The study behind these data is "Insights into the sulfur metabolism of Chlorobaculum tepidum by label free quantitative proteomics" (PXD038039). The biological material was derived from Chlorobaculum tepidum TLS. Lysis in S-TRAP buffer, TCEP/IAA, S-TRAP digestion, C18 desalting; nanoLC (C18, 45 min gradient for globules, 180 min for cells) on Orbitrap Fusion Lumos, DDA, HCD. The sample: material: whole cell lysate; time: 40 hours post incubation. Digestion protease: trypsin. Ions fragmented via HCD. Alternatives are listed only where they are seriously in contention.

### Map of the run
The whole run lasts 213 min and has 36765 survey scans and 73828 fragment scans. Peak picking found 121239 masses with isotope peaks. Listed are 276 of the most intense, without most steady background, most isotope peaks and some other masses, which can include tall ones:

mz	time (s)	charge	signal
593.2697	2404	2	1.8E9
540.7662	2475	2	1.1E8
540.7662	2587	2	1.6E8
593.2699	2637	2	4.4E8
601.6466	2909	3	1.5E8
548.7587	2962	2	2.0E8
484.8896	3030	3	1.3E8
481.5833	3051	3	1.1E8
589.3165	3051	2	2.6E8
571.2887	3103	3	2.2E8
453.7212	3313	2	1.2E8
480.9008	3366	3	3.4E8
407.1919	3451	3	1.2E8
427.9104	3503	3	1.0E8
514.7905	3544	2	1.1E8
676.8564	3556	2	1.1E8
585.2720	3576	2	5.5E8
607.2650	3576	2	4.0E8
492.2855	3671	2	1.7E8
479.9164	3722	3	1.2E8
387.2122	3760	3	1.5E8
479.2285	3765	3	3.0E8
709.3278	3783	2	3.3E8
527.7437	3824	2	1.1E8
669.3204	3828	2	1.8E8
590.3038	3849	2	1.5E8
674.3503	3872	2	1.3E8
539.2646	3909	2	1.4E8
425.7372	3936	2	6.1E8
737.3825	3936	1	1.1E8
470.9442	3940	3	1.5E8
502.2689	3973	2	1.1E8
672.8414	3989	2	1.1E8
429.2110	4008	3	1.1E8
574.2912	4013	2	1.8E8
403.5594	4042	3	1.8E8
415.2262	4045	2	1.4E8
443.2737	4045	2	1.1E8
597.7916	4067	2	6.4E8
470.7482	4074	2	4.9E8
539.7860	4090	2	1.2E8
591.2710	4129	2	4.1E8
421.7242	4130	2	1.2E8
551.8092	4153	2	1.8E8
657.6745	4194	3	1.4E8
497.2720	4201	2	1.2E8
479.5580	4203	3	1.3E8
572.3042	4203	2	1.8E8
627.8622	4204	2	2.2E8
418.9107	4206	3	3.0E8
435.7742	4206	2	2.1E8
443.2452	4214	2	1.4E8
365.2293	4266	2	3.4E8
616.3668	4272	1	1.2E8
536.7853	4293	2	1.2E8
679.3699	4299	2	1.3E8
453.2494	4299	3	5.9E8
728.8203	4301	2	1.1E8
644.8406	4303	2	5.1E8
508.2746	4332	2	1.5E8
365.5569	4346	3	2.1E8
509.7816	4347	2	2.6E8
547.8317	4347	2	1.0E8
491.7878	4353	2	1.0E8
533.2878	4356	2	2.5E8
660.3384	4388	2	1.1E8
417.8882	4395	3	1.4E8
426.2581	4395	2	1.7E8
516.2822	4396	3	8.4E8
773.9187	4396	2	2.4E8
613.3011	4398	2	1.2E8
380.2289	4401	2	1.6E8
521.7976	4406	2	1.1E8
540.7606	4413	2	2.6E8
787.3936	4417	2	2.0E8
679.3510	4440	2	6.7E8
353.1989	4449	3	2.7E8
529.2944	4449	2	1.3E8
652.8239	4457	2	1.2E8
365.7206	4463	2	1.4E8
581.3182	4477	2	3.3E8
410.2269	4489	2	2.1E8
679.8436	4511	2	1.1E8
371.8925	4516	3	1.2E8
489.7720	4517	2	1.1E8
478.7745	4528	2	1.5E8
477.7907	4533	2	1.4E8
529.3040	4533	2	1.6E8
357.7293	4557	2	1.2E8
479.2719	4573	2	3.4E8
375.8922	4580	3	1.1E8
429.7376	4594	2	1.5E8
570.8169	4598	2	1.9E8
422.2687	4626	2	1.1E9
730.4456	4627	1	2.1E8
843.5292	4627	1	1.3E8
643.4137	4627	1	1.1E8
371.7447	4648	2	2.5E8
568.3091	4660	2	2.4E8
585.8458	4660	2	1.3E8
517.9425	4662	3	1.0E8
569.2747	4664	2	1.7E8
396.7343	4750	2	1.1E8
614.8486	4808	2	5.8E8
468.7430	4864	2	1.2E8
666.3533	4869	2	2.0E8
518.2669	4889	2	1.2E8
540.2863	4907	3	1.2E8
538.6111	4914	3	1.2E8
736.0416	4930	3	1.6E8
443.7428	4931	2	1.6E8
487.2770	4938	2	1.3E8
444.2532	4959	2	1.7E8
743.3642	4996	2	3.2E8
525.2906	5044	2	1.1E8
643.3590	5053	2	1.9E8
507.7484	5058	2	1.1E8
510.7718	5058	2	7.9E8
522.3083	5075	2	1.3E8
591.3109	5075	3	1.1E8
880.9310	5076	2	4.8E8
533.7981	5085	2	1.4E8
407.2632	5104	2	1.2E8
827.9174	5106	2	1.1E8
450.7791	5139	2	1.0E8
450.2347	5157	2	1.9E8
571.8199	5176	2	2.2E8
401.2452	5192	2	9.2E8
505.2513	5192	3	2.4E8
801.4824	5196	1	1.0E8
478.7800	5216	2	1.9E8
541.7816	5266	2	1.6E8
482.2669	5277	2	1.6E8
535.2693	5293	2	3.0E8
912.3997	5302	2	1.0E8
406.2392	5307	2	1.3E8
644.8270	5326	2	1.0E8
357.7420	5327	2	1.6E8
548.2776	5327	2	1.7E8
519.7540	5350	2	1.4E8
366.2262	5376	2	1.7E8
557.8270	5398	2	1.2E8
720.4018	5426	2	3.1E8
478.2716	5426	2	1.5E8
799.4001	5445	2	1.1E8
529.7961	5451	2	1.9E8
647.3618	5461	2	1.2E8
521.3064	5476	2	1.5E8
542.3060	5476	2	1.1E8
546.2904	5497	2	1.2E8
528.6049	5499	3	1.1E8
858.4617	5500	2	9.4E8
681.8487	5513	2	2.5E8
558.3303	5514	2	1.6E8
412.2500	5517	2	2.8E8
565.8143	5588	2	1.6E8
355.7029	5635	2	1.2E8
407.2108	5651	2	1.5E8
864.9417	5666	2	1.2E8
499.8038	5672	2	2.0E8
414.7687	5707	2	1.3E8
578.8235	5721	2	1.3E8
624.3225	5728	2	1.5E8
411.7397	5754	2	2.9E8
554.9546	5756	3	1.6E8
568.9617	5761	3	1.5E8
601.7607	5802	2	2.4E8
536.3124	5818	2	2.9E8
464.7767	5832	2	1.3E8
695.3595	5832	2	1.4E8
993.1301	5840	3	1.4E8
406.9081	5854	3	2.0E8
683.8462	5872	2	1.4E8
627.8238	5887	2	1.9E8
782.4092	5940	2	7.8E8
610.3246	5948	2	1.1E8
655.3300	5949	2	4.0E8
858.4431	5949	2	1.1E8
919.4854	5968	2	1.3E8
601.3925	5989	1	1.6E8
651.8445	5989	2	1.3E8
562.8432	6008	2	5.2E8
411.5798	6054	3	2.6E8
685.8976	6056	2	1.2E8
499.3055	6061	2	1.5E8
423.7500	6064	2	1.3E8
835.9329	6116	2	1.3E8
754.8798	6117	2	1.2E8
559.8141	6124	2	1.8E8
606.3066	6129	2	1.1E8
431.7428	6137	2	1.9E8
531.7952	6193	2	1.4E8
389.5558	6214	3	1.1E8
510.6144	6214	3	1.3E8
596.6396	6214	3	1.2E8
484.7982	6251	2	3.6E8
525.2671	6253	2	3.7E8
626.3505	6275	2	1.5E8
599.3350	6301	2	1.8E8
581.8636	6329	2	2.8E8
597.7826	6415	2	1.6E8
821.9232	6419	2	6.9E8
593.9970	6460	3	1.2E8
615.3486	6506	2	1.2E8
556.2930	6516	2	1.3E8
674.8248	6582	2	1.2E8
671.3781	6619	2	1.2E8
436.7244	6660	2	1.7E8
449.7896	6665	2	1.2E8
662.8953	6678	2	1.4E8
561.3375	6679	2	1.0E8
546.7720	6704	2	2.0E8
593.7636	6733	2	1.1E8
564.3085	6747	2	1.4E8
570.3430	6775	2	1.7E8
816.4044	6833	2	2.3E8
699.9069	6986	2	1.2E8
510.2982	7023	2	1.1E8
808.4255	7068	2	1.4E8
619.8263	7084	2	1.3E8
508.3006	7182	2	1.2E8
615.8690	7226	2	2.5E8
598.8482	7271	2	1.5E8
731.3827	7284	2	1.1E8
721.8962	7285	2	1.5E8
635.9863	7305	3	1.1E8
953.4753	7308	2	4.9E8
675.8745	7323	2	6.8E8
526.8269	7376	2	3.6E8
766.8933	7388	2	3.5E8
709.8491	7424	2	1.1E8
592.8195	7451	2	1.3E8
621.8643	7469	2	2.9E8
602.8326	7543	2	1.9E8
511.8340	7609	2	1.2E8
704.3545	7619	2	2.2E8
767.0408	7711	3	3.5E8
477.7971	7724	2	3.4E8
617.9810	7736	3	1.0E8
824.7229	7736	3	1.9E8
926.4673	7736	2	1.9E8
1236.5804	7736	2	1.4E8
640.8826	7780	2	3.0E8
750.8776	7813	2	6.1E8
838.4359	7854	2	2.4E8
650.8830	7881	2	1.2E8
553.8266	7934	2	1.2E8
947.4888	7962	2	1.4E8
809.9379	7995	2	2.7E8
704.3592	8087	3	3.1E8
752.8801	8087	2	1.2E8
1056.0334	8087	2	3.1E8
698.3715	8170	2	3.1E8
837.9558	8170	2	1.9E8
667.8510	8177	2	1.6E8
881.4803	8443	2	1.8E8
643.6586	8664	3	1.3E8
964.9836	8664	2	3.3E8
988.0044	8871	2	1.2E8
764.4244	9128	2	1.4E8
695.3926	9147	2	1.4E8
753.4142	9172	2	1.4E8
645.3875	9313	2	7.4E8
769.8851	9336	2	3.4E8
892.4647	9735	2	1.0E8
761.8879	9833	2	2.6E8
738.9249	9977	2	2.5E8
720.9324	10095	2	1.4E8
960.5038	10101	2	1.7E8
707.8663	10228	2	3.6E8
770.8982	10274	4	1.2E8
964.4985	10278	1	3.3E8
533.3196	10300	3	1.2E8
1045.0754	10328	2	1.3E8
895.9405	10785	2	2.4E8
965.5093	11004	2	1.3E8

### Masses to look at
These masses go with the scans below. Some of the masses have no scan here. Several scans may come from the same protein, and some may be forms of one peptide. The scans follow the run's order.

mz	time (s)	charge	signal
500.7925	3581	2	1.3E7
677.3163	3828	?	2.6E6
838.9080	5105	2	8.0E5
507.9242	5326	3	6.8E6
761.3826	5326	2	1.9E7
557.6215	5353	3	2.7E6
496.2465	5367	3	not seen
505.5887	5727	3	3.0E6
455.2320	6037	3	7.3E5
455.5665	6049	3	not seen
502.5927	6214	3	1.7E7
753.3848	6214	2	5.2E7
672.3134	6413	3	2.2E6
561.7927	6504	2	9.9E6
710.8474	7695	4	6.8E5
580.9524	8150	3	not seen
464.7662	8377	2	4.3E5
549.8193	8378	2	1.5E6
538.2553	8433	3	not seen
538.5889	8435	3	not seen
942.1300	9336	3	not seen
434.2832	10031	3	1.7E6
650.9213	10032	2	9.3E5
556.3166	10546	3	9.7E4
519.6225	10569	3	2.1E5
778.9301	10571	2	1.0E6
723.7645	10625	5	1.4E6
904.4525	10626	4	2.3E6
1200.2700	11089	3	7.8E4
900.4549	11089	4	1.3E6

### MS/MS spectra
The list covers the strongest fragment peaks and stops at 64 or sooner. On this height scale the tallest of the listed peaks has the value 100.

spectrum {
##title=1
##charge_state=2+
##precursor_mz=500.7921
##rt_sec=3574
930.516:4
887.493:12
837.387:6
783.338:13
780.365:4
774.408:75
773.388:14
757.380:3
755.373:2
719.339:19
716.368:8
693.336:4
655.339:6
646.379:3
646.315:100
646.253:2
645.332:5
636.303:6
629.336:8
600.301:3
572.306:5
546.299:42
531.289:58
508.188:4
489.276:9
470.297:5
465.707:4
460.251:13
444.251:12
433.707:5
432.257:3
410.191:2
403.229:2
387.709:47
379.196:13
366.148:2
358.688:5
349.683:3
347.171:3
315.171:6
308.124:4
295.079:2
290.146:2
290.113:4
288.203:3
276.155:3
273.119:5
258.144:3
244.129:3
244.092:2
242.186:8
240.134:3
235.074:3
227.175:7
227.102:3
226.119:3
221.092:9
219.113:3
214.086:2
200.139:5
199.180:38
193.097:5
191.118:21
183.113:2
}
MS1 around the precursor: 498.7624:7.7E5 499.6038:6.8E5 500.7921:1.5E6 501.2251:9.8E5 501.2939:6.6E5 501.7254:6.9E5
Marked peaks:
290.146  y2+
403.229  y3+
460.251  y4+
531.289  y5+
646.315  y6+
774.408  y7+
387.709  y7++
887.493  y8+
444.251  y8++
227.175  b2+
470.297  b4+
273.119  y2-NH3+
757.380  y7-NH3+
379.196  y7-NH3++
199.180  a2+
242.186  int(LK)
244.092  int(DAG)
244.129  int(KD)
Rank 1: LLKDAGIDR
Estimated confidence: confident, 99%
From: Probable chaperone protein ClpB 2 (clpB2, Q8KA87)

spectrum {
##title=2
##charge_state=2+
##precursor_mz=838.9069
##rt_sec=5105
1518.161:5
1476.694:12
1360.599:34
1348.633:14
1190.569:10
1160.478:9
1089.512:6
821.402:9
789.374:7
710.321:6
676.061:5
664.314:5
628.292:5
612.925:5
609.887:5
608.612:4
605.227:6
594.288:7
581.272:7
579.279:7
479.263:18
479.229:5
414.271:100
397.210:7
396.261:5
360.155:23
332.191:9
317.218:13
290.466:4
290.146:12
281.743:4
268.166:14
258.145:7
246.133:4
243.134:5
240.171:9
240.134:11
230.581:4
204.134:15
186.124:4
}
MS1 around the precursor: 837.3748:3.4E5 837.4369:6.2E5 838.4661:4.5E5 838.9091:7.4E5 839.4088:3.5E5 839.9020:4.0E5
Marked peaks:
204.134  y2+
317.218  y3+
628.292  y6+
1089.512  y10+
1190.569  y11+
1348.633  y13+
1476.694  y15+
789.374  y16++
258.145  b3+
1360.599  b14+
186.124  y2-H2O+
240.134  b3-H2O+
Rank 1: VTGASATGQYISSDLGK, carrying a sodium ion in place of a proton (+21.982 Da) at an undetermined site
Estimated confidence: probable, 90%
From: Probable chaperone protein ClpB 2 (clpB2, Q8KA87)

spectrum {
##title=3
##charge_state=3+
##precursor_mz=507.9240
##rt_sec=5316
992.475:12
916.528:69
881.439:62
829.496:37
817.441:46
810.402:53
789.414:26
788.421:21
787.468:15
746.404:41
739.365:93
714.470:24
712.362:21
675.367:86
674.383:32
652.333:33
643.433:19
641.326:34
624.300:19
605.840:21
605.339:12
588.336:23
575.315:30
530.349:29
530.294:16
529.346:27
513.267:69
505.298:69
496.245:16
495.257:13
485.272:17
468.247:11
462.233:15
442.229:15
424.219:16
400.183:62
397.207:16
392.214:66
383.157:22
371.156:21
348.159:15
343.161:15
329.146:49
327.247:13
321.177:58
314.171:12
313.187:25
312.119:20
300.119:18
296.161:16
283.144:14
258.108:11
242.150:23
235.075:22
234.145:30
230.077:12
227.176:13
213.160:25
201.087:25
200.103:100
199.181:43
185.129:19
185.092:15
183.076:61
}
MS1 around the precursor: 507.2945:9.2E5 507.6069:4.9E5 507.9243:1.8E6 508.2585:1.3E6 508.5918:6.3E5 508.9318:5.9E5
Marked peaks:
234.145  y2+
321.177  y3+
392.214  y4+
505.298  y5+
652.333  y6+
739.365  y7+
810.402  y8+
881.439  y9+
200.103  b2+
329.146  b3+
400.183  b4+
513.267  b5+
641.326  b6+
712.362  b7+
588.336  y6-CH4SO+
675.367  y7-CH4SO+
746.404  y8-CH4SO+
817.441  y9-CH4SO+
992.475  y10-NH3+
183.076  b2-NH3+
312.119  b3-NH3+
383.157  b4-NH3+
495.257  b5-H2O+
496.245  b5-NH3+
624.300  b6-NH3+
485.272  a5+
185.129  int(AL)
201.087  int(EA)
235.075  int(SM[+15.9949])
242.150  int(LQ)
258.108  int(QE)
296.161  int(EAL-H2O)
313.187  int(ALQ)
314.171  int(EAL)
348.159  int(SM[+15.9949]L)
442.229  int(QEAL)
Rank 1: AQEALQAASM[+15.9949]LASSK
Estimated confidence: confident, 99%
From: Probable chaperone protein ClpB 2 (clpB2, Q8KA87)

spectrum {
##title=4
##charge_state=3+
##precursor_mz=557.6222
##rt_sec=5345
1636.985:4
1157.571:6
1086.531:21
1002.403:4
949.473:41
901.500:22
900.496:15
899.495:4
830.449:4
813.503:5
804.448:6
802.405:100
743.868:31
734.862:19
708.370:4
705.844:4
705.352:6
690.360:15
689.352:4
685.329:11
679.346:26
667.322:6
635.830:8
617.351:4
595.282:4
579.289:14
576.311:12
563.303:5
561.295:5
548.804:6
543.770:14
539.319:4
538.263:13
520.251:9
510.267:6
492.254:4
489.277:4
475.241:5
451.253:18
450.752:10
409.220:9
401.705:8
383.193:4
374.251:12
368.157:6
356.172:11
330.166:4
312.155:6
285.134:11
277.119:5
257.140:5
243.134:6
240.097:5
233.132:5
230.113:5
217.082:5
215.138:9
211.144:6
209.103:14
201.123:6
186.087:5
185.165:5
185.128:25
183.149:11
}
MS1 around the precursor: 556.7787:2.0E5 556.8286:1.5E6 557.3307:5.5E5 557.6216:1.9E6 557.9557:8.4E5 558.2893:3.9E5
Marked peaks:
374.251  y3+
489.277  y4+
576.311  y5+
705.352  y6+
802.405  y7+
401.705  y7++
949.473  y8+
475.241  y8++
1086.531  y9+
543.770  y9++
1157.571  y10+
579.289  y10++
635.830  y11++
679.346  y12++
743.868  y13++
185.128  b2+
734.862  y13-H2O++
383.193  b4-H2O+
201.123  int(SI)
209.103  int(AH)
215.138  int(LE-CO)
217.082  int(ES)
243.134  int(LE)
257.140  int(HF-CO)
285.134  int(HF)
312.155  int(LES-H2O)
330.166  int(LES)
356.172  int(AHF)
409.220  int(SIAH)
Rank 1: ALESIAHFPESDAKR
Estimated confidence: confident, 99%
From: Polyprenyl synthetase (CT1206, Q8KD49)

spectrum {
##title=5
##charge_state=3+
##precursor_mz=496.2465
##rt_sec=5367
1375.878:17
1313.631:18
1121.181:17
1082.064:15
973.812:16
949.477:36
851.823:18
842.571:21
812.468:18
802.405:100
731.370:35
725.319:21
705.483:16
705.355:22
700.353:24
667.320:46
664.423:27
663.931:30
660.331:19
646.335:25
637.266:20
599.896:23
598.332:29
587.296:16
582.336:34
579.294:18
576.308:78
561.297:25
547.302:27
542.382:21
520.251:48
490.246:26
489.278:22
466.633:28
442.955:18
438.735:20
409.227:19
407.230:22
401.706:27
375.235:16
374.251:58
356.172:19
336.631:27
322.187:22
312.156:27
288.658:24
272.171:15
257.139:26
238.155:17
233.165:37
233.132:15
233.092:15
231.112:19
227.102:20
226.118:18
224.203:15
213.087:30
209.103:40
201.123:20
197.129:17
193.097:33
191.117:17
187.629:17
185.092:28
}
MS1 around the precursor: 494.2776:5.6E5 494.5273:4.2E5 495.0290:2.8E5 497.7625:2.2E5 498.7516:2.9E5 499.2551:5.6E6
Compared with scan 4, this peptide measures about 184.13 Da lighter. Shared peaks include that scan's y3+, y4+, y5+, y6+, y7+, y7++, y8+ and y10++.
Marked peaks:
374.251  y3+
187.629  y3++
489.278  y4+
576.308  y5+
288.658  y5++
705.355  y6+
802.405  y7+
401.706  y7++
949.477  y8+
579.294  y10++
312.156  b3-H2O+
520.251  b5-H2O+
667.320  b6-H2O+
490.246  precursor-H2O+++
322.187  int(IAH)
356.172  int(AHF)
Rank 1: ESIAHFPESDAKR
Estimated confidence: confident, 99%
From: Polyprenyl synthetase (CT1206, Q8KD49)

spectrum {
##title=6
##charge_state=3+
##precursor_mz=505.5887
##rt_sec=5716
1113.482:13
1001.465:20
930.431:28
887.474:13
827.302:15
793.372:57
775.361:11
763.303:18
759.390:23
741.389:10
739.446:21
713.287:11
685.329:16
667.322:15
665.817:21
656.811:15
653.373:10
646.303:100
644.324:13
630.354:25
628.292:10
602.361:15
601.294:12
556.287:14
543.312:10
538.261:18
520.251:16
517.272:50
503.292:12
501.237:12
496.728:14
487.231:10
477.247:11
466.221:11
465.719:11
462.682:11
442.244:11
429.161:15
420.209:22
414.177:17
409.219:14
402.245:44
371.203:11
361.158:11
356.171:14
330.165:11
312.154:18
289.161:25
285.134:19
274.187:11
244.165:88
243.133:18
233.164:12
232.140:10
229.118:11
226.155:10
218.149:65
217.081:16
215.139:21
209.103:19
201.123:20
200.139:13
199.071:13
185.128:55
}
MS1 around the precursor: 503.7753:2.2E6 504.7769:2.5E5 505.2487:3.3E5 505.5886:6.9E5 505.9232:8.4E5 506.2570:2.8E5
Compared with scan 4, the neutral mass is about 156.10 Da lighter. The peaks in common include that scan's b2+. Moved by the same mass: that scan's y3+ to 218.149 (y2+ here), y5+ to 420.209 (y4+ here), y7+ to 646.303 (y6+ here), y8+ to 793.372 (y7+ here), y9+ to 930.431 (y8+ here).
Marked peaks:
218.149  y2+
420.209  y4+
646.303  y6+
793.372  y7+
930.431  y8+
465.719  y8++
1001.465  y9+
501.237  y9++
601.294  y11++
665.817  y12++
185.128  b2+
200.139  y2-H2O+
201.123  y2-NH3+
628.292  y6-H2O+
775.361  y7-H2O+
656.811  y12-H2O++
312.154  int(LES-H2O)
330.165  int(LES)
356.171  int(AHF)
409.219  int(SIAH)
429.161  int(PESD)
466.221  y8++ iso1
Rank 1: ALESIAHFPESDAK
Estimated confidence: confident, 99%
From: Polyprenyl synthetase (CT1206, Q8KD49)

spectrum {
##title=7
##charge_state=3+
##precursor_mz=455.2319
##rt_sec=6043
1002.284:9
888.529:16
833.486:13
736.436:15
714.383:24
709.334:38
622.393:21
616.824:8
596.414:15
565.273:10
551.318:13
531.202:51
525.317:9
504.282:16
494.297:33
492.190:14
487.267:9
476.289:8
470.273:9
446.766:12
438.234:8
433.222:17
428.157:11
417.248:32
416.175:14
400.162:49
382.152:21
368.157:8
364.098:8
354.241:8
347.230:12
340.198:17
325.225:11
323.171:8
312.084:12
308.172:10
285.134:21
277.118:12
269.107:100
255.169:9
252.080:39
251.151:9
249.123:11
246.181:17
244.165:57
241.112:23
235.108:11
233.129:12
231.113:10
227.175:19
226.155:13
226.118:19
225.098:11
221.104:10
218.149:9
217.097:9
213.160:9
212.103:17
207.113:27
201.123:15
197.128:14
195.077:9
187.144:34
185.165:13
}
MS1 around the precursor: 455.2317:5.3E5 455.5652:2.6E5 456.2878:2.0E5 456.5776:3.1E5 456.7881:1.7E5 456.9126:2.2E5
Marked peaks:
246.181  y2+
347.230  y3+
494.297  y4+
622.393  y5+
736.436  y6+
833.486  y7+
417.248  y7++
616.824  y10++
269.107  b2+
416.175  b3+
531.202  b4+
476.289  y4-H2O+
241.112  a2+
340.198  int(PNK)
400.162  int(HFD)
487.267  int(PNKF)
Rank 1: MHFDPNKFTVK
Estimated confidence: confident, 99%
From: Probable chaperone protein ClpB 2 (clpB2, Q8KA87)

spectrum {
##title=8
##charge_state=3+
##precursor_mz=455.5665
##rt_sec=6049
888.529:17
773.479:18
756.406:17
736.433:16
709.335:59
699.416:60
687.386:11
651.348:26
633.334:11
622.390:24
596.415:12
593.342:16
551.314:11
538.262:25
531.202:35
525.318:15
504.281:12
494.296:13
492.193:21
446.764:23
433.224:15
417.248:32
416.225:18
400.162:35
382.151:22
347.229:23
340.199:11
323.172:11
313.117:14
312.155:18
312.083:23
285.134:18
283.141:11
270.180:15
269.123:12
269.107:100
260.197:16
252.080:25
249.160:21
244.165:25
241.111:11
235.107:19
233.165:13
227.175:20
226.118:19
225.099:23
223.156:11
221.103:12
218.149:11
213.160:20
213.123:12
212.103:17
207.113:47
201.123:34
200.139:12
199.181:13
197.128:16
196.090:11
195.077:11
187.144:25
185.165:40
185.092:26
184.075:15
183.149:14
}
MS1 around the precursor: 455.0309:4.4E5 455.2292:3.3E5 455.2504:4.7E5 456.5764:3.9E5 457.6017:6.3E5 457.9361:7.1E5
Marked peaks:
347.229  y3+
494.296  y4+
622.390  y5+
736.433  y6+
417.248  y7++
269.107  b2+
531.202  b4+
241.111  a2+
Rank 1: MHFDPNKFTVK selected as M+1
Estimated confidence: confident, 99%
From: Probable chaperone protein ClpB 2 (clpB2, Q8KA87)

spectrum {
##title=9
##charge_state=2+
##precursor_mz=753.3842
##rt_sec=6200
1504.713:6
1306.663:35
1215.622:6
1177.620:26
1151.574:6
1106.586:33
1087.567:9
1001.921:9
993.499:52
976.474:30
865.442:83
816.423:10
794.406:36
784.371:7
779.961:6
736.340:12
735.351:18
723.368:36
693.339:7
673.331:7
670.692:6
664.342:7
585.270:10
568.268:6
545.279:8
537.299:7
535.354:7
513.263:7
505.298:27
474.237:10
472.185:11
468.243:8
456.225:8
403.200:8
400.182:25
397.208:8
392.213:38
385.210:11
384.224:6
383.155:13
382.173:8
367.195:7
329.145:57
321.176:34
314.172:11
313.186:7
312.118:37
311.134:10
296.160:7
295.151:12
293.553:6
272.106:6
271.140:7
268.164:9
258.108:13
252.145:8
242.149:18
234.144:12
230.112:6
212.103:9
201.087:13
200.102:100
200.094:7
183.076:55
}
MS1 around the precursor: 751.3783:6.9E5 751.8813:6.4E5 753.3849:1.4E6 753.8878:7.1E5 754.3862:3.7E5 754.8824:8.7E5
Compared with scan 3, this peptide measures about 16.00 Da lighter. Shared peaks include that scan's b2+, b3+, b4+, b5+, y2+, y3+, y4+ and y5+. Shifted by that mass: scan 3's y7+ to 723.368, y8+ to 794.406, y9+ to 865.442.
Marked peaks:
234.144  y2+
321.176  y3+
392.213  y4+
505.298  y5+
723.368  y7+
794.406  y8+
865.442  y9+
993.499  y10+
1106.586  y11+
1177.620  y12+
1306.663  y13+
200.102  b2+
329.145  b3+
400.182  b4+
513.263  b5+
976.474  y10-NH3+
545.279  y11-NH3++
183.076  b2-NH3+
311.134  b3-H2O+
312.118  b3-NH3+
382.173  b4-H2O+
383.155  b4-NH3+
201.087  int(EA)
212.103  int(AAS-H2O)
230.112  int(AAS)
242.149  int(LQ)
258.108  int(QE)
271.140  int(QAA)
296.160  int(EAL-H2O)
313.186  int(ALQ)
314.172  int(EAL)
384.224  int(ALQA)
403.200  int(ASML)
Rank 1: AQEALQAASMLASSK
Estimated confidence: confident, 99%
From: Probable chaperone protein ClpB 2 (clpB2, Q8KA87)

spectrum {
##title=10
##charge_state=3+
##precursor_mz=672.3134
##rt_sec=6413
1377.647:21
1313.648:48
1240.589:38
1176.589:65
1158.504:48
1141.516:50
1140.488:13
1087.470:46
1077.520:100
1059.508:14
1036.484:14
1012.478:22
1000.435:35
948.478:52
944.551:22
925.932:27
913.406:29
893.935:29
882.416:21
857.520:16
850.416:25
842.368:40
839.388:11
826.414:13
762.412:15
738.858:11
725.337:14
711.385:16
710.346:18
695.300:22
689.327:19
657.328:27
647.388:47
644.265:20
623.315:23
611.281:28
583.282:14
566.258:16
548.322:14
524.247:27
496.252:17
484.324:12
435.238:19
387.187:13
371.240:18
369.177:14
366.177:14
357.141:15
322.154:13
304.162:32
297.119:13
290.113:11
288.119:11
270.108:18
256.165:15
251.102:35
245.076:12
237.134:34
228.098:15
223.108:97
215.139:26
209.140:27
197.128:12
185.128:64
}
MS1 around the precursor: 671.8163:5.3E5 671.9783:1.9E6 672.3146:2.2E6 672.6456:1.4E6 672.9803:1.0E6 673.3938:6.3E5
Marked peaks: no assignments
Rank 1: none found
A peptide near this m/z would explain some peaks: ALASSAFEFDER (2+, m/z 671.82): b2+ 185.128, b3+ 256.165, y2+ 304.162, y4+ 566.258, y5+ 695.300, y6+ 842.368, y7+ 913.406, y8+ 1000.435, y9+ 1087.470, y10+ 1158.504

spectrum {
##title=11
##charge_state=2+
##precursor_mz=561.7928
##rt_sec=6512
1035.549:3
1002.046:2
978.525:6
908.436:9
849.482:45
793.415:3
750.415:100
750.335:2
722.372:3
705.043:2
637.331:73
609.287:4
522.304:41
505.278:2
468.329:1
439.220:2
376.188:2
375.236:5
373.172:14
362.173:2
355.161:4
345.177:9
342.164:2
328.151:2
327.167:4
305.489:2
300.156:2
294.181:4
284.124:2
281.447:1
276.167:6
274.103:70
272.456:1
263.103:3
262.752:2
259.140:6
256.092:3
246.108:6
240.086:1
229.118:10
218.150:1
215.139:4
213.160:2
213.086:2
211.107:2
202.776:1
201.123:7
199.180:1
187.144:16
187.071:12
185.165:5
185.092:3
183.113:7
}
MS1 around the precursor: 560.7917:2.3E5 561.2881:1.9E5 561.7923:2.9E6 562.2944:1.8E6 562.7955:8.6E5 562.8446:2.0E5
Marked peaks:
276.167  y2+
375.236  y3+
522.304  y4+
637.331  y5+
750.415  y6+
849.482  y7+
978.525  y8+
1035.549  y9+
274.103  b3+
373.172  b4+
259.140  y2-NH3+
505.278  y4-NH3+
256.092  b3-H2O+
355.161  b4-H2O+
246.108  a3+
345.177  a4+
183.113  int(VT-H2O)
185.165  int(VI-CO)
187.071  int(GE)
201.123  int(VT)
211.107  int(EV-H2O)
213.160  int(VI)
229.118  int(EV)
263.103  int(DF)
362.173  int(DFV)
376.188  int(IDF)
Rank 1: SGEVIDFVTR
Estimated confidence: confident, 99%
From: Polyprenyl synthetase (CT1206, Q8KD49)

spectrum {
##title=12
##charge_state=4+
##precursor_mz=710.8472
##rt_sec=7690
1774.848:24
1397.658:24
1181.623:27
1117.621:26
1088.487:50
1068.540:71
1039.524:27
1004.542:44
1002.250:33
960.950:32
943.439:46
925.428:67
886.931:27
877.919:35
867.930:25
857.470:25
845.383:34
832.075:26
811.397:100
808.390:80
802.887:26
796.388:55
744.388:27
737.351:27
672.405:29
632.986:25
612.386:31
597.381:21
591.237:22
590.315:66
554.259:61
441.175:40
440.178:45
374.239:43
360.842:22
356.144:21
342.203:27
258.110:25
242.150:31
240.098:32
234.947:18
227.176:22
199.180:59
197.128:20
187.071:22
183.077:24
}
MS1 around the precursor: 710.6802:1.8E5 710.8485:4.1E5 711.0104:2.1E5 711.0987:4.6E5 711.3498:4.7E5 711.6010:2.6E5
Marked peaks:
374.239  y4+
590.315  y6+
737.351  y7+
808.390  y8+
1068.540  y10+
1181.623  y11+
811.397  y15++
943.439  b8+
886.931  b15++
744.388  y8-CH4SO+
857.470  y9-CH4SO+
1004.542  y10-CH4SO+
1117.621  y11-CH4SO+
802.887  y15-NH3++
183.077  b2-H2O+
440.178  b4-H2O+
796.388  b7-H2O+
925.428  b8-H2O+
1088.487  b9-H2O+
877.919  b15-H2O++
240.098  int(EQ-H2O)
242.150  int(QL)
258.110  int(EQ)
441.175  int(SSEH)
Rank 1: EAEQLKDEYISSEHLFIAM[+15.9949]SEAGVK
Estimated confidence: probable, 90%
From: Probable chaperone protein ClpB 2 (clpB2, Q8KA87)

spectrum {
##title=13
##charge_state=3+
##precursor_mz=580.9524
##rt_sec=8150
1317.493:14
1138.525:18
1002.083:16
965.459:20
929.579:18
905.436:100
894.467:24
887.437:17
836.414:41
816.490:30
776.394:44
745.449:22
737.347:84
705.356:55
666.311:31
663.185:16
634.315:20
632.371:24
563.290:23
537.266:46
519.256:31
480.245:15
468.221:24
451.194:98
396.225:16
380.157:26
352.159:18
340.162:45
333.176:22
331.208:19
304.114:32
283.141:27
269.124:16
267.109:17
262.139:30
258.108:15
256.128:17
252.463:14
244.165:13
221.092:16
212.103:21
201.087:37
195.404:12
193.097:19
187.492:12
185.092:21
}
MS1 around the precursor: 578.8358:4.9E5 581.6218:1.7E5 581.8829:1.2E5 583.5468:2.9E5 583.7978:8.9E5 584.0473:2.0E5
Marked peaks:
262.139  y2+
333.176  y3+
480.245  y4+
537.266  y5+
666.311  y6+
737.347  y7+
836.414  y8+
965.459  y9+
634.315  b6+
705.356  b7+
776.394  b8+
905.436  b9+
519.256  y5-H2O+
201.087  int(AE)
258.108  int(AEG)
Rank 1: KGGLDYAAEVAEGFADK
Estimated confidence: confident, 99%
From: Polyprenyl synthetase (CT1206, Q8KD49)

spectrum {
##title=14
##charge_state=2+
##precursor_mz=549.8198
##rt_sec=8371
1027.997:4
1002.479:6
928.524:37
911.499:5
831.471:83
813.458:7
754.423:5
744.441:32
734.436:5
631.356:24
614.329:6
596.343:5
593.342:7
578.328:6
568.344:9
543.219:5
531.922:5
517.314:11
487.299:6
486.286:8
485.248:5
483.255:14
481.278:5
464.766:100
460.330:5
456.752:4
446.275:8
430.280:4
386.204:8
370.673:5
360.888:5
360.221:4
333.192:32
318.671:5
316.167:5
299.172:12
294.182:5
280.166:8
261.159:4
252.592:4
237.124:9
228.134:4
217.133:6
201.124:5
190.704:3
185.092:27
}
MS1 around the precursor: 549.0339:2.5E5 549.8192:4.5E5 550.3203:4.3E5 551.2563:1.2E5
Marked peaks:
333.192  y2+
446.275  y3+
517.314  y4+
631.356  y5+
744.441  y6+
831.471  y7+
928.524  y8+
464.766  y8++
316.167  y2-NH3+
614.329  y5-NH3+
813.458  y7-H2O+
911.499  y8-NH3+
185.092  int(PS)
201.124  int(SI)
228.134  int(IN)
299.172  int(INA)
386.204  int(SINA)
483.255  int(PSINA)
485.248  int(NALW)
596.343  int(PSINAL)
Rank 1: GIPSINALWK
Estimated confidence: confident, 99%
From: Polyprenyl synthetase (CT1206, Q8KD49)

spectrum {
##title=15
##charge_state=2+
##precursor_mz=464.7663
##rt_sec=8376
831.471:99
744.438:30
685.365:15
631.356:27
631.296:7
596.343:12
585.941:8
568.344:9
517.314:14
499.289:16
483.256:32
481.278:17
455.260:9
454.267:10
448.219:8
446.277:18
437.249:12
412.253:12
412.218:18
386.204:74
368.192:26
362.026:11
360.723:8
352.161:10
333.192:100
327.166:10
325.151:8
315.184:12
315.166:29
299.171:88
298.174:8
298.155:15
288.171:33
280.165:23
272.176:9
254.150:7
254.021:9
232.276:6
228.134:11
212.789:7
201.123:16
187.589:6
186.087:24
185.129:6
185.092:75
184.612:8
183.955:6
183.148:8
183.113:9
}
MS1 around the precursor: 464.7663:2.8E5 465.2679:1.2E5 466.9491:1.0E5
Against scan 14, the neutral mass is about 170.11 Da lighter. The two peak together, so the shorter may have broken off the longer in the ion source. Recurring here: scan 14's y2+, y3+, y4+, y5+, y6+ and y7+.
Marked peaks:
333.192  y2+
446.277  y3+
517.314  y4+
631.356  y5+
744.438  y6+
831.471  y7+
185.092  b2+
298.174  b3+
412.218  b4+
483.256  b5+
596.343  b6+
315.184  y2-H2O+
280.165  b3-H2O+
455.260  a5+
568.344  a6+
183.113  int(SI-H2O)
185.129  int(AL)
186.087  int(NA)
201.123  int(SI)
228.134  int(IN)
299.171  int(INA)
315.166  int(SIN)
386.204  int(SINA)
412.253  int(INAL)
Rank 1: PSINALWK
Estimated confidence: confident, 99%
From: Polyprenyl synthetase (CT1206, Q8KD49)

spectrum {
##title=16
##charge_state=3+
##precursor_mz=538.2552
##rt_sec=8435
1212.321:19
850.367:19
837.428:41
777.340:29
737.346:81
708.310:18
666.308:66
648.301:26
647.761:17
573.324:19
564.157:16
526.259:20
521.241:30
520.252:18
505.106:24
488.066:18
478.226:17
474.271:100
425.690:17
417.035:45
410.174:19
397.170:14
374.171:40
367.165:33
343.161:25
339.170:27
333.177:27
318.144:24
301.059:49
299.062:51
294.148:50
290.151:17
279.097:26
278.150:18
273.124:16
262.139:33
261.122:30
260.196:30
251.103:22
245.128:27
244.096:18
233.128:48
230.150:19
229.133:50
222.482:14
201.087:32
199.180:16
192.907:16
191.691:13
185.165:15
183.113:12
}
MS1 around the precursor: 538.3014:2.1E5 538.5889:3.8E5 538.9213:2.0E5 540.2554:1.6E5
Against scan 13, the neutral mass is about 128.09 Da lighter. Shared peaks include scan 13's y2+, y3+, y6+ and y7+. Moved by the same mass: that scan's b8+ to 648.301 (b7+ here), b9+ to 777.340 (b8+ here).
Marked peaks:
262.139  y2+
333.177  y3+
666.308  y6+
737.346  y7+
343.161  b4+
648.301  b7+
777.340  b8+
Rank 1: GGLDYAAEVAEGFADK
Estimated confidence: probable, 90%
From: Polyprenyl synthetase (CT1206, Q8KD49)

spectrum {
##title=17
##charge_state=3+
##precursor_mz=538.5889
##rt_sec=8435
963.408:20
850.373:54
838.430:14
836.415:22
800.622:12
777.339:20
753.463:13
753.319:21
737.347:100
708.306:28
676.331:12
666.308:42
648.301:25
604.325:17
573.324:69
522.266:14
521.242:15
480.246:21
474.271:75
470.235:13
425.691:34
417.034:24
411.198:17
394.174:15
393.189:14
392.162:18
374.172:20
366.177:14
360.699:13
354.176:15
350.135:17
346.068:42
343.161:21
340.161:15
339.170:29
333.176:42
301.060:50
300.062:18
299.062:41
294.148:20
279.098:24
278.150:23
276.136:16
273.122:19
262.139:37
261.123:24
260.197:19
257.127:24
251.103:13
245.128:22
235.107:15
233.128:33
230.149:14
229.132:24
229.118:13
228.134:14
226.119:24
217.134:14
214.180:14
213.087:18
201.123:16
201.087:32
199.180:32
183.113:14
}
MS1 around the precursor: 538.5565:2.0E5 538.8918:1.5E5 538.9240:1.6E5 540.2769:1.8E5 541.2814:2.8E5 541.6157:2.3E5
Marked peaks:
262.139  y2+
333.176  y3+
480.246  y4+
666.308  y6+
737.347  y7+
836.415  y8+
228.134  b3+
343.161  b4+
648.301  b7+
777.339  b8+
276.136  int(GFA)
350.135  int(DYA)
Rank 1: GGLDYAAEVAEGFADK selected as M+1
Estimated confidence: confident, 99%
From: Polyprenyl synthetase (CT1206, Q8KD49)

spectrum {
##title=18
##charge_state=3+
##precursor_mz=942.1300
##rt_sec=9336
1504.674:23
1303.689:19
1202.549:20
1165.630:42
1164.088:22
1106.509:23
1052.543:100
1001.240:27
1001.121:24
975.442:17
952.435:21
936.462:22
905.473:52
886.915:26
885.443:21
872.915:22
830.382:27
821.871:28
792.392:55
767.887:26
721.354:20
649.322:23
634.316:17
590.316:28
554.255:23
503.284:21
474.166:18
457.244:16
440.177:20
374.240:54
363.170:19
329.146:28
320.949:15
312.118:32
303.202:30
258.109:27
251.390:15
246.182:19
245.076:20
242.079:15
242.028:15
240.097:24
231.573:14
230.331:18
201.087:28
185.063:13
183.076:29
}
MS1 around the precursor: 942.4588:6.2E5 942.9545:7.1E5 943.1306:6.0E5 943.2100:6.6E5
Relative to scan 12, this peptide measures about 15.99 Da lighter. The peaks in common include that scan's b15++, y4+ and y6+. Moved by the same mass: scan 12's y7+ to 721.354, y8+ to 792.392, y10+ to 1052.543, y11+ to 1165.630.
Marked peaks:
246.182  y2+
303.202  y3+
374.240  y4+
503.284  y5+
590.316  y6+
721.354  y7+
792.392  y8+
905.473  y9+
1052.543  y10+
1165.630  y11+
201.087  b2+
1106.509  b9+
830.382  b14++
886.915  b15++
183.076  b2-H2O+
312.118  b3-H2O+
440.177  b4-H2O+
1202.549  b10-NH3+
1504.674  b13-H2O+
821.871  b14-NH3++
936.462  precursor-NH3+++
240.097  int(EQ-H2O)
245.076  int(DE)
258.109  int(EQ)
329.146  int(AEQ)
Rank 1: EAEQLKDEYISSEHLFIAMSEAGVK
Estimated confidence: confident, 99%
From: Probable chaperone protein ClpB 2 (clpB2, Q8KA87)

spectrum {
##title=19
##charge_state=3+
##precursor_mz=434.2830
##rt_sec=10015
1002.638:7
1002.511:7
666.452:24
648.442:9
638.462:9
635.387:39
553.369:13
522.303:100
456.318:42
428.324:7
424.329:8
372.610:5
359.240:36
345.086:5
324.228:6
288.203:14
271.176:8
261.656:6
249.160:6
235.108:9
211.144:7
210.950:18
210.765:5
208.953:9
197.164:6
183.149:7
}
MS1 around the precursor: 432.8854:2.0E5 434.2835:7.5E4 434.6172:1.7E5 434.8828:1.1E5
Marked peaks:
288.203  y2+
359.240  y3+
522.303  y4+
261.656  y4++
635.387  y5+
456.318  b4+
553.369  b5+
666.452  b6+
271.176  y2-NH3+
648.442  b6-H2O+
428.324  a4+
638.462  a6+
183.149  int(LP-CO)
211.144  int(LP)
235.108  int(YA)
324.228  int(LPL)
Rank 1: KITLPLIYALR
Estimated confidence: confident, 99%
From: Polyprenyl synthetase (CT1206, Q8KD49)

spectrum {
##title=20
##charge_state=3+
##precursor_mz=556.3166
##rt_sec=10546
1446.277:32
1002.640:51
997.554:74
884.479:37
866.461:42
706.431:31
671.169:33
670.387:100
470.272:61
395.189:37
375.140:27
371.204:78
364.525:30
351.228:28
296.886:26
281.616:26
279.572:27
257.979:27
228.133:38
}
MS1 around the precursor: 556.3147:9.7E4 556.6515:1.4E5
Marked peaks:
371.204  y3+
470.272  y4+
670.387  y6+
884.479  b8+
997.554  b9+
866.461  b8-H2O+
Rank 1: KLETPVDTLLSVVD[-18.0106]R
Estimated confidence: possible, 40%
Lower-ranked matches: none of these (possible, 60%)
From: Probable chaperone protein ClpB 2 (clpB2, Q8KA87), if the peptide is right

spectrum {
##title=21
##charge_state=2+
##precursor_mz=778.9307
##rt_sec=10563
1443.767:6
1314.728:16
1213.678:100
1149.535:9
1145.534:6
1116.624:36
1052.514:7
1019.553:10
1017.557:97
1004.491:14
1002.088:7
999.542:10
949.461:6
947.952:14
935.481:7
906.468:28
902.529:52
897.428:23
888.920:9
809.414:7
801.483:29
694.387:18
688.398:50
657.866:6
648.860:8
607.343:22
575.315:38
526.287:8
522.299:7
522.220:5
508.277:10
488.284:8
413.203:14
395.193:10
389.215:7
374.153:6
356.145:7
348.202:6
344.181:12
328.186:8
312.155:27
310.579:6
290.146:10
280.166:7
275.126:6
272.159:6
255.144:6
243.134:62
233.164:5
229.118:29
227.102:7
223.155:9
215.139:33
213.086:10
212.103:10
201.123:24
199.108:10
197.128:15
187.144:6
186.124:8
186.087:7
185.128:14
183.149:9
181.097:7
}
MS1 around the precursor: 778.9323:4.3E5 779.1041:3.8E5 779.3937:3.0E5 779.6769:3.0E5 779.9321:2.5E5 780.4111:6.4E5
Marked peaks:
290.146  y2+
389.215  y3+
488.284  y4+
575.315  y5+
688.398  y6+
801.483  y7+
902.529  y8+
1017.557  y9+
1116.624  y10+
1213.678  y11+
607.343  y11++
1314.728  y12+
657.866  y12++
1443.767  y13+
243.134  b2+
344.181  b3+
999.542  y9-H2O+
648.860  y12-H2O++
215.139  a2+
181.097  int(TP-H2O)
197.128  int(PV)
199.108  int(TP)
201.123  int(LS)
312.155  int(PVD)
413.203  int(TPVD)
526.287  int(PVDTL)
Rank 1: LETPVDTLLSVVDR
Estimated confidence: confident, 99%
From: Probable chaperone protein ClpB 2 (clpB2, Q8KA87)

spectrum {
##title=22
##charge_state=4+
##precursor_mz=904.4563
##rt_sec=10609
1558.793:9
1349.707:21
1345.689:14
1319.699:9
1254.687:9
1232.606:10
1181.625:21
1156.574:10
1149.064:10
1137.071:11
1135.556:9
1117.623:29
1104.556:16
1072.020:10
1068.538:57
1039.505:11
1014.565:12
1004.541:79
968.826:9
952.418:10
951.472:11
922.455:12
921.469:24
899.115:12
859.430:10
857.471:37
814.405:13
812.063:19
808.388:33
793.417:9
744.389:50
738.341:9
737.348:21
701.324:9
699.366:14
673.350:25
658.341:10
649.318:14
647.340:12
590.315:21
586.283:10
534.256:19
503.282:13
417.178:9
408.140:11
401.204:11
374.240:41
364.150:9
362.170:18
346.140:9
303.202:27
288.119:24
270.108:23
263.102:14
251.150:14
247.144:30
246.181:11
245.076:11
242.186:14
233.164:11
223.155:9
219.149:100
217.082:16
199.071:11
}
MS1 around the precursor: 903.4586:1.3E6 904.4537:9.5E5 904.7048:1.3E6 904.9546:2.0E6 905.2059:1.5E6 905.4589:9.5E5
Against scan 12, the neutral mass is about 774.44 Da heavier. Recurring here: scan 12's y4+, y6+, y7+, y8+, y10+ and y11+.
Marked peaks:
246.181  y2+
303.202  y3+
374.240  y4+
503.282  y5+
590.315  y6+
737.348  y7+
808.388  y8+
921.469  y9+
1068.538  y10+
1181.625  y11+
1135.556  y20++
247.144  b2+
362.170  b3+
534.256  b5+
647.340  b6+
1104.556  b10+
1232.606  b11+
1345.689  b12+
673.350  b12++
859.430  b15++
1149.064  b20++
812.063  b21+++
744.389  y8-CH4SO+
857.471  y9-CH4SO+
1004.541  y10-CH4SO+
1117.623  y11-CH4SO+
1254.687  y12-CH4SO+
219.149  a2+
199.071  int(DT-H2O)
217.082  int(DT)
223.155  int(HL-CO)
242.186  int(LK)
245.076  int(DE)
251.150  int(HL)
263.102  int(FD)
270.108  int(DTA-H2O)
288.119  int(DTA)
346.140  int(FDT-H2O)
364.150  int(FDT)
401.204  int(DTAL)
408.140  int(DEY)
Rank 1: VFDTALKEAEQLKDEYISSEHLFIAM[+15.9949]SEAGVK
Estimated confidence: confident, 99%
From: Probable chaperone protein ClpB 2 (clpB2, Q8KA87)

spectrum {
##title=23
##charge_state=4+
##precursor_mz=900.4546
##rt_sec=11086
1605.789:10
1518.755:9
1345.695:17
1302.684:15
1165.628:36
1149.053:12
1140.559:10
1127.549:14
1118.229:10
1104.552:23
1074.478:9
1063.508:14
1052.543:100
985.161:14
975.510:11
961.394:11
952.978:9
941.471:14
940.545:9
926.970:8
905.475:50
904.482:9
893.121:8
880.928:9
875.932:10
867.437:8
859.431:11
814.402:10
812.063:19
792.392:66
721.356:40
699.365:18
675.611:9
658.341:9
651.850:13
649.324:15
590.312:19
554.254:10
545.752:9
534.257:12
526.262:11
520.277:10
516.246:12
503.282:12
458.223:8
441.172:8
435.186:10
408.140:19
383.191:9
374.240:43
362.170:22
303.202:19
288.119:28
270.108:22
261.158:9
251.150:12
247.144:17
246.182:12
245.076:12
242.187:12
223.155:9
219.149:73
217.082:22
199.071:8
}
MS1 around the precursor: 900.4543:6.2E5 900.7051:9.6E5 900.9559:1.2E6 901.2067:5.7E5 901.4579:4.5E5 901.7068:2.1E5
Relative to scan 22, the neutral mass is about 16.01 Da lighter. The peaks in common include that scan's b15++, b20++, b21+++, y2+, y3+, y4+, y5+ and y6+. Shifted by that mass: that scan's y7+ to 721.356, y8+ to 792.392, y9+ to 905.475, y10+ to 1052.543, y11+ to 1165.628.
Marked peaks:
246.182  y2+
303.202  y3+
374.240  y4+
503.282  y5+
590.312  y6+
721.356  y7+
792.392  y8+
905.475  y9+
1052.543  y10+
1165.628  y11+
1302.684  y12+
651.850  y12++
1518.755  y14+
1605.789  y15+
941.471  y17++
1063.508  y19++
1127.549  y20++
1118.229  y30+++
247.144  b2+
362.170  b3+
534.257  b5+
904.482  b8+
975.510  b9+
1104.552  b10+
1345.695  b12+
859.431  b15++
1149.053  b20++
812.063  b21+++
516.246  b5-H2O+
1140.559  b20-NH3++
219.149  a2+
199.071  int(DT-H2O)
217.082  int(DT)
223.155  int(HL-CO)
242.187  int(LK)
245.076  int(DE)
251.150  int(HL)
261.158  int(LF)
270.108  int(DTA-H2O)
288.119  int(DTA)
408.140  int(DEY)
435.186  int(FDTA)
441.172  int(SSEH)
458.223  int(KEAE)
Rank 1: VFDTALKEAEQLKDEYISSEHLFIAMSEAGVK
Estimated confidence: confident, 99%
From: Probable chaperone protein ClpB 2 (clpB2, Q8KA87)

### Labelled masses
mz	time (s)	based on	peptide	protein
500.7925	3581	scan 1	LLKDAGIDR	clpB2
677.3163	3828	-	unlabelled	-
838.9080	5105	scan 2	VTGASATGQYISSDLGK and a sodium ion in place of a proton (+21.982 Da), position not fixed by the fragments	clpB2
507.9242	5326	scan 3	AQEALQAASM[+15.9949]LASSK	clpB2
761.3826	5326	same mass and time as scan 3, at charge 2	AQEALQAASM[+15.9949]LASSK	clpB2
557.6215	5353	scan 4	ALESIAHFPESDAKR	Polyprenyl synthetase (Q8KD49)
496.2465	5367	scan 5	ESIAHFPESDAKR	Polyprenyl synthetase (Q8KD49)
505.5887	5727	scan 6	ALESIAHFPESDAK	Polyprenyl synthetase (Q8KD49)
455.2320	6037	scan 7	MHFDPNKFTVK	clpB2
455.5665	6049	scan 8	MHFDPNKFTVK selected as M+1	clpB2
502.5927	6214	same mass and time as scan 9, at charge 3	AQEALQAASMLASSK	clpB2
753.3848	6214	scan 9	AQEALQAASMLASSK	clpB2
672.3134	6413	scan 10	unlabelled	-
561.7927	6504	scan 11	SGEVIDFVTR	Polyprenyl synthetase (Q8KD49)
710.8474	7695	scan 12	EAEQLKDEYISSEHLFIAM[+15.9949]SEAGVK	clpB2
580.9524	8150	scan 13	KGGLDYAAEVAEGFADK	Polyprenyl synthetase (Q8KD49)
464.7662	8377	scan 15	PSINALWK	Polyprenyl synthetase (Q8KD49)
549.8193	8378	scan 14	GIPSINALWK	Polyprenyl synthetase (Q8KD49)
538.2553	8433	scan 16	GGLDYAAEVAEGFADK	Polyprenyl synthetase (Q8KD49)
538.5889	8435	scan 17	GGLDYAAEVAEGFADK selected as M+1	Polyprenyl synthetase (Q8KD49)
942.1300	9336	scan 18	EAEQLKDEYISSEHLFIAMSEAGVK	clpB2
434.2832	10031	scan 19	KITLPLIYALR	Polyprenyl synthetase (Q8KD49)
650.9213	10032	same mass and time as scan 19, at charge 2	KITLPLIYALR	Polyprenyl synthetase (Q8KD49)
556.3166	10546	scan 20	KLETPVDTLLSVVD[-18.0106]R (only a guess)	clpB2, if the peptide is right
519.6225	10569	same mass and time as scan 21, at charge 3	LETPVDTLLSVVDR	clpB2
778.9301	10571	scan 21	LETPVDTLLSVVDR	clpB2
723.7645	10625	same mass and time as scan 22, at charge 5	VFDTALKEAEQLKDEYISSEHLFIAM[+15.9949]SEAGVK	clpB2
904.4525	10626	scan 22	VFDTALKEAEQLKDEYISSEHLFIAM[+15.9949]SEAGVK	clpB2
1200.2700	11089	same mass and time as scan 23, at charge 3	VFDTALKEAEQLKDEYISSEHLFIAMSEAGVK	clpB2
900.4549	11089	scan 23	VFDTALKEAEQLKDEYISSEHLFIAMSEAGVK	clpB2

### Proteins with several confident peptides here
- Scans 1, 2, 3, 7, 8, 9, 12, 18, 21, 22 and 23: 7 peptides of Probable chaperone protein ClpB 2 (clpB2, Q8KA87). These scans cover residues 1-26, 55-68, 76-124 and 128-136 of its 442 residues. Scan 20 may belong here too.
- Scans 4, 5, 6, 11, 13, 14, 15, 16, 17 and 19: 9 peptides of Polyprenyl synthetase (CT1206, Q8KD49). These scans cover residues 95-104, 235-245 and 269-310 of its 324 residues.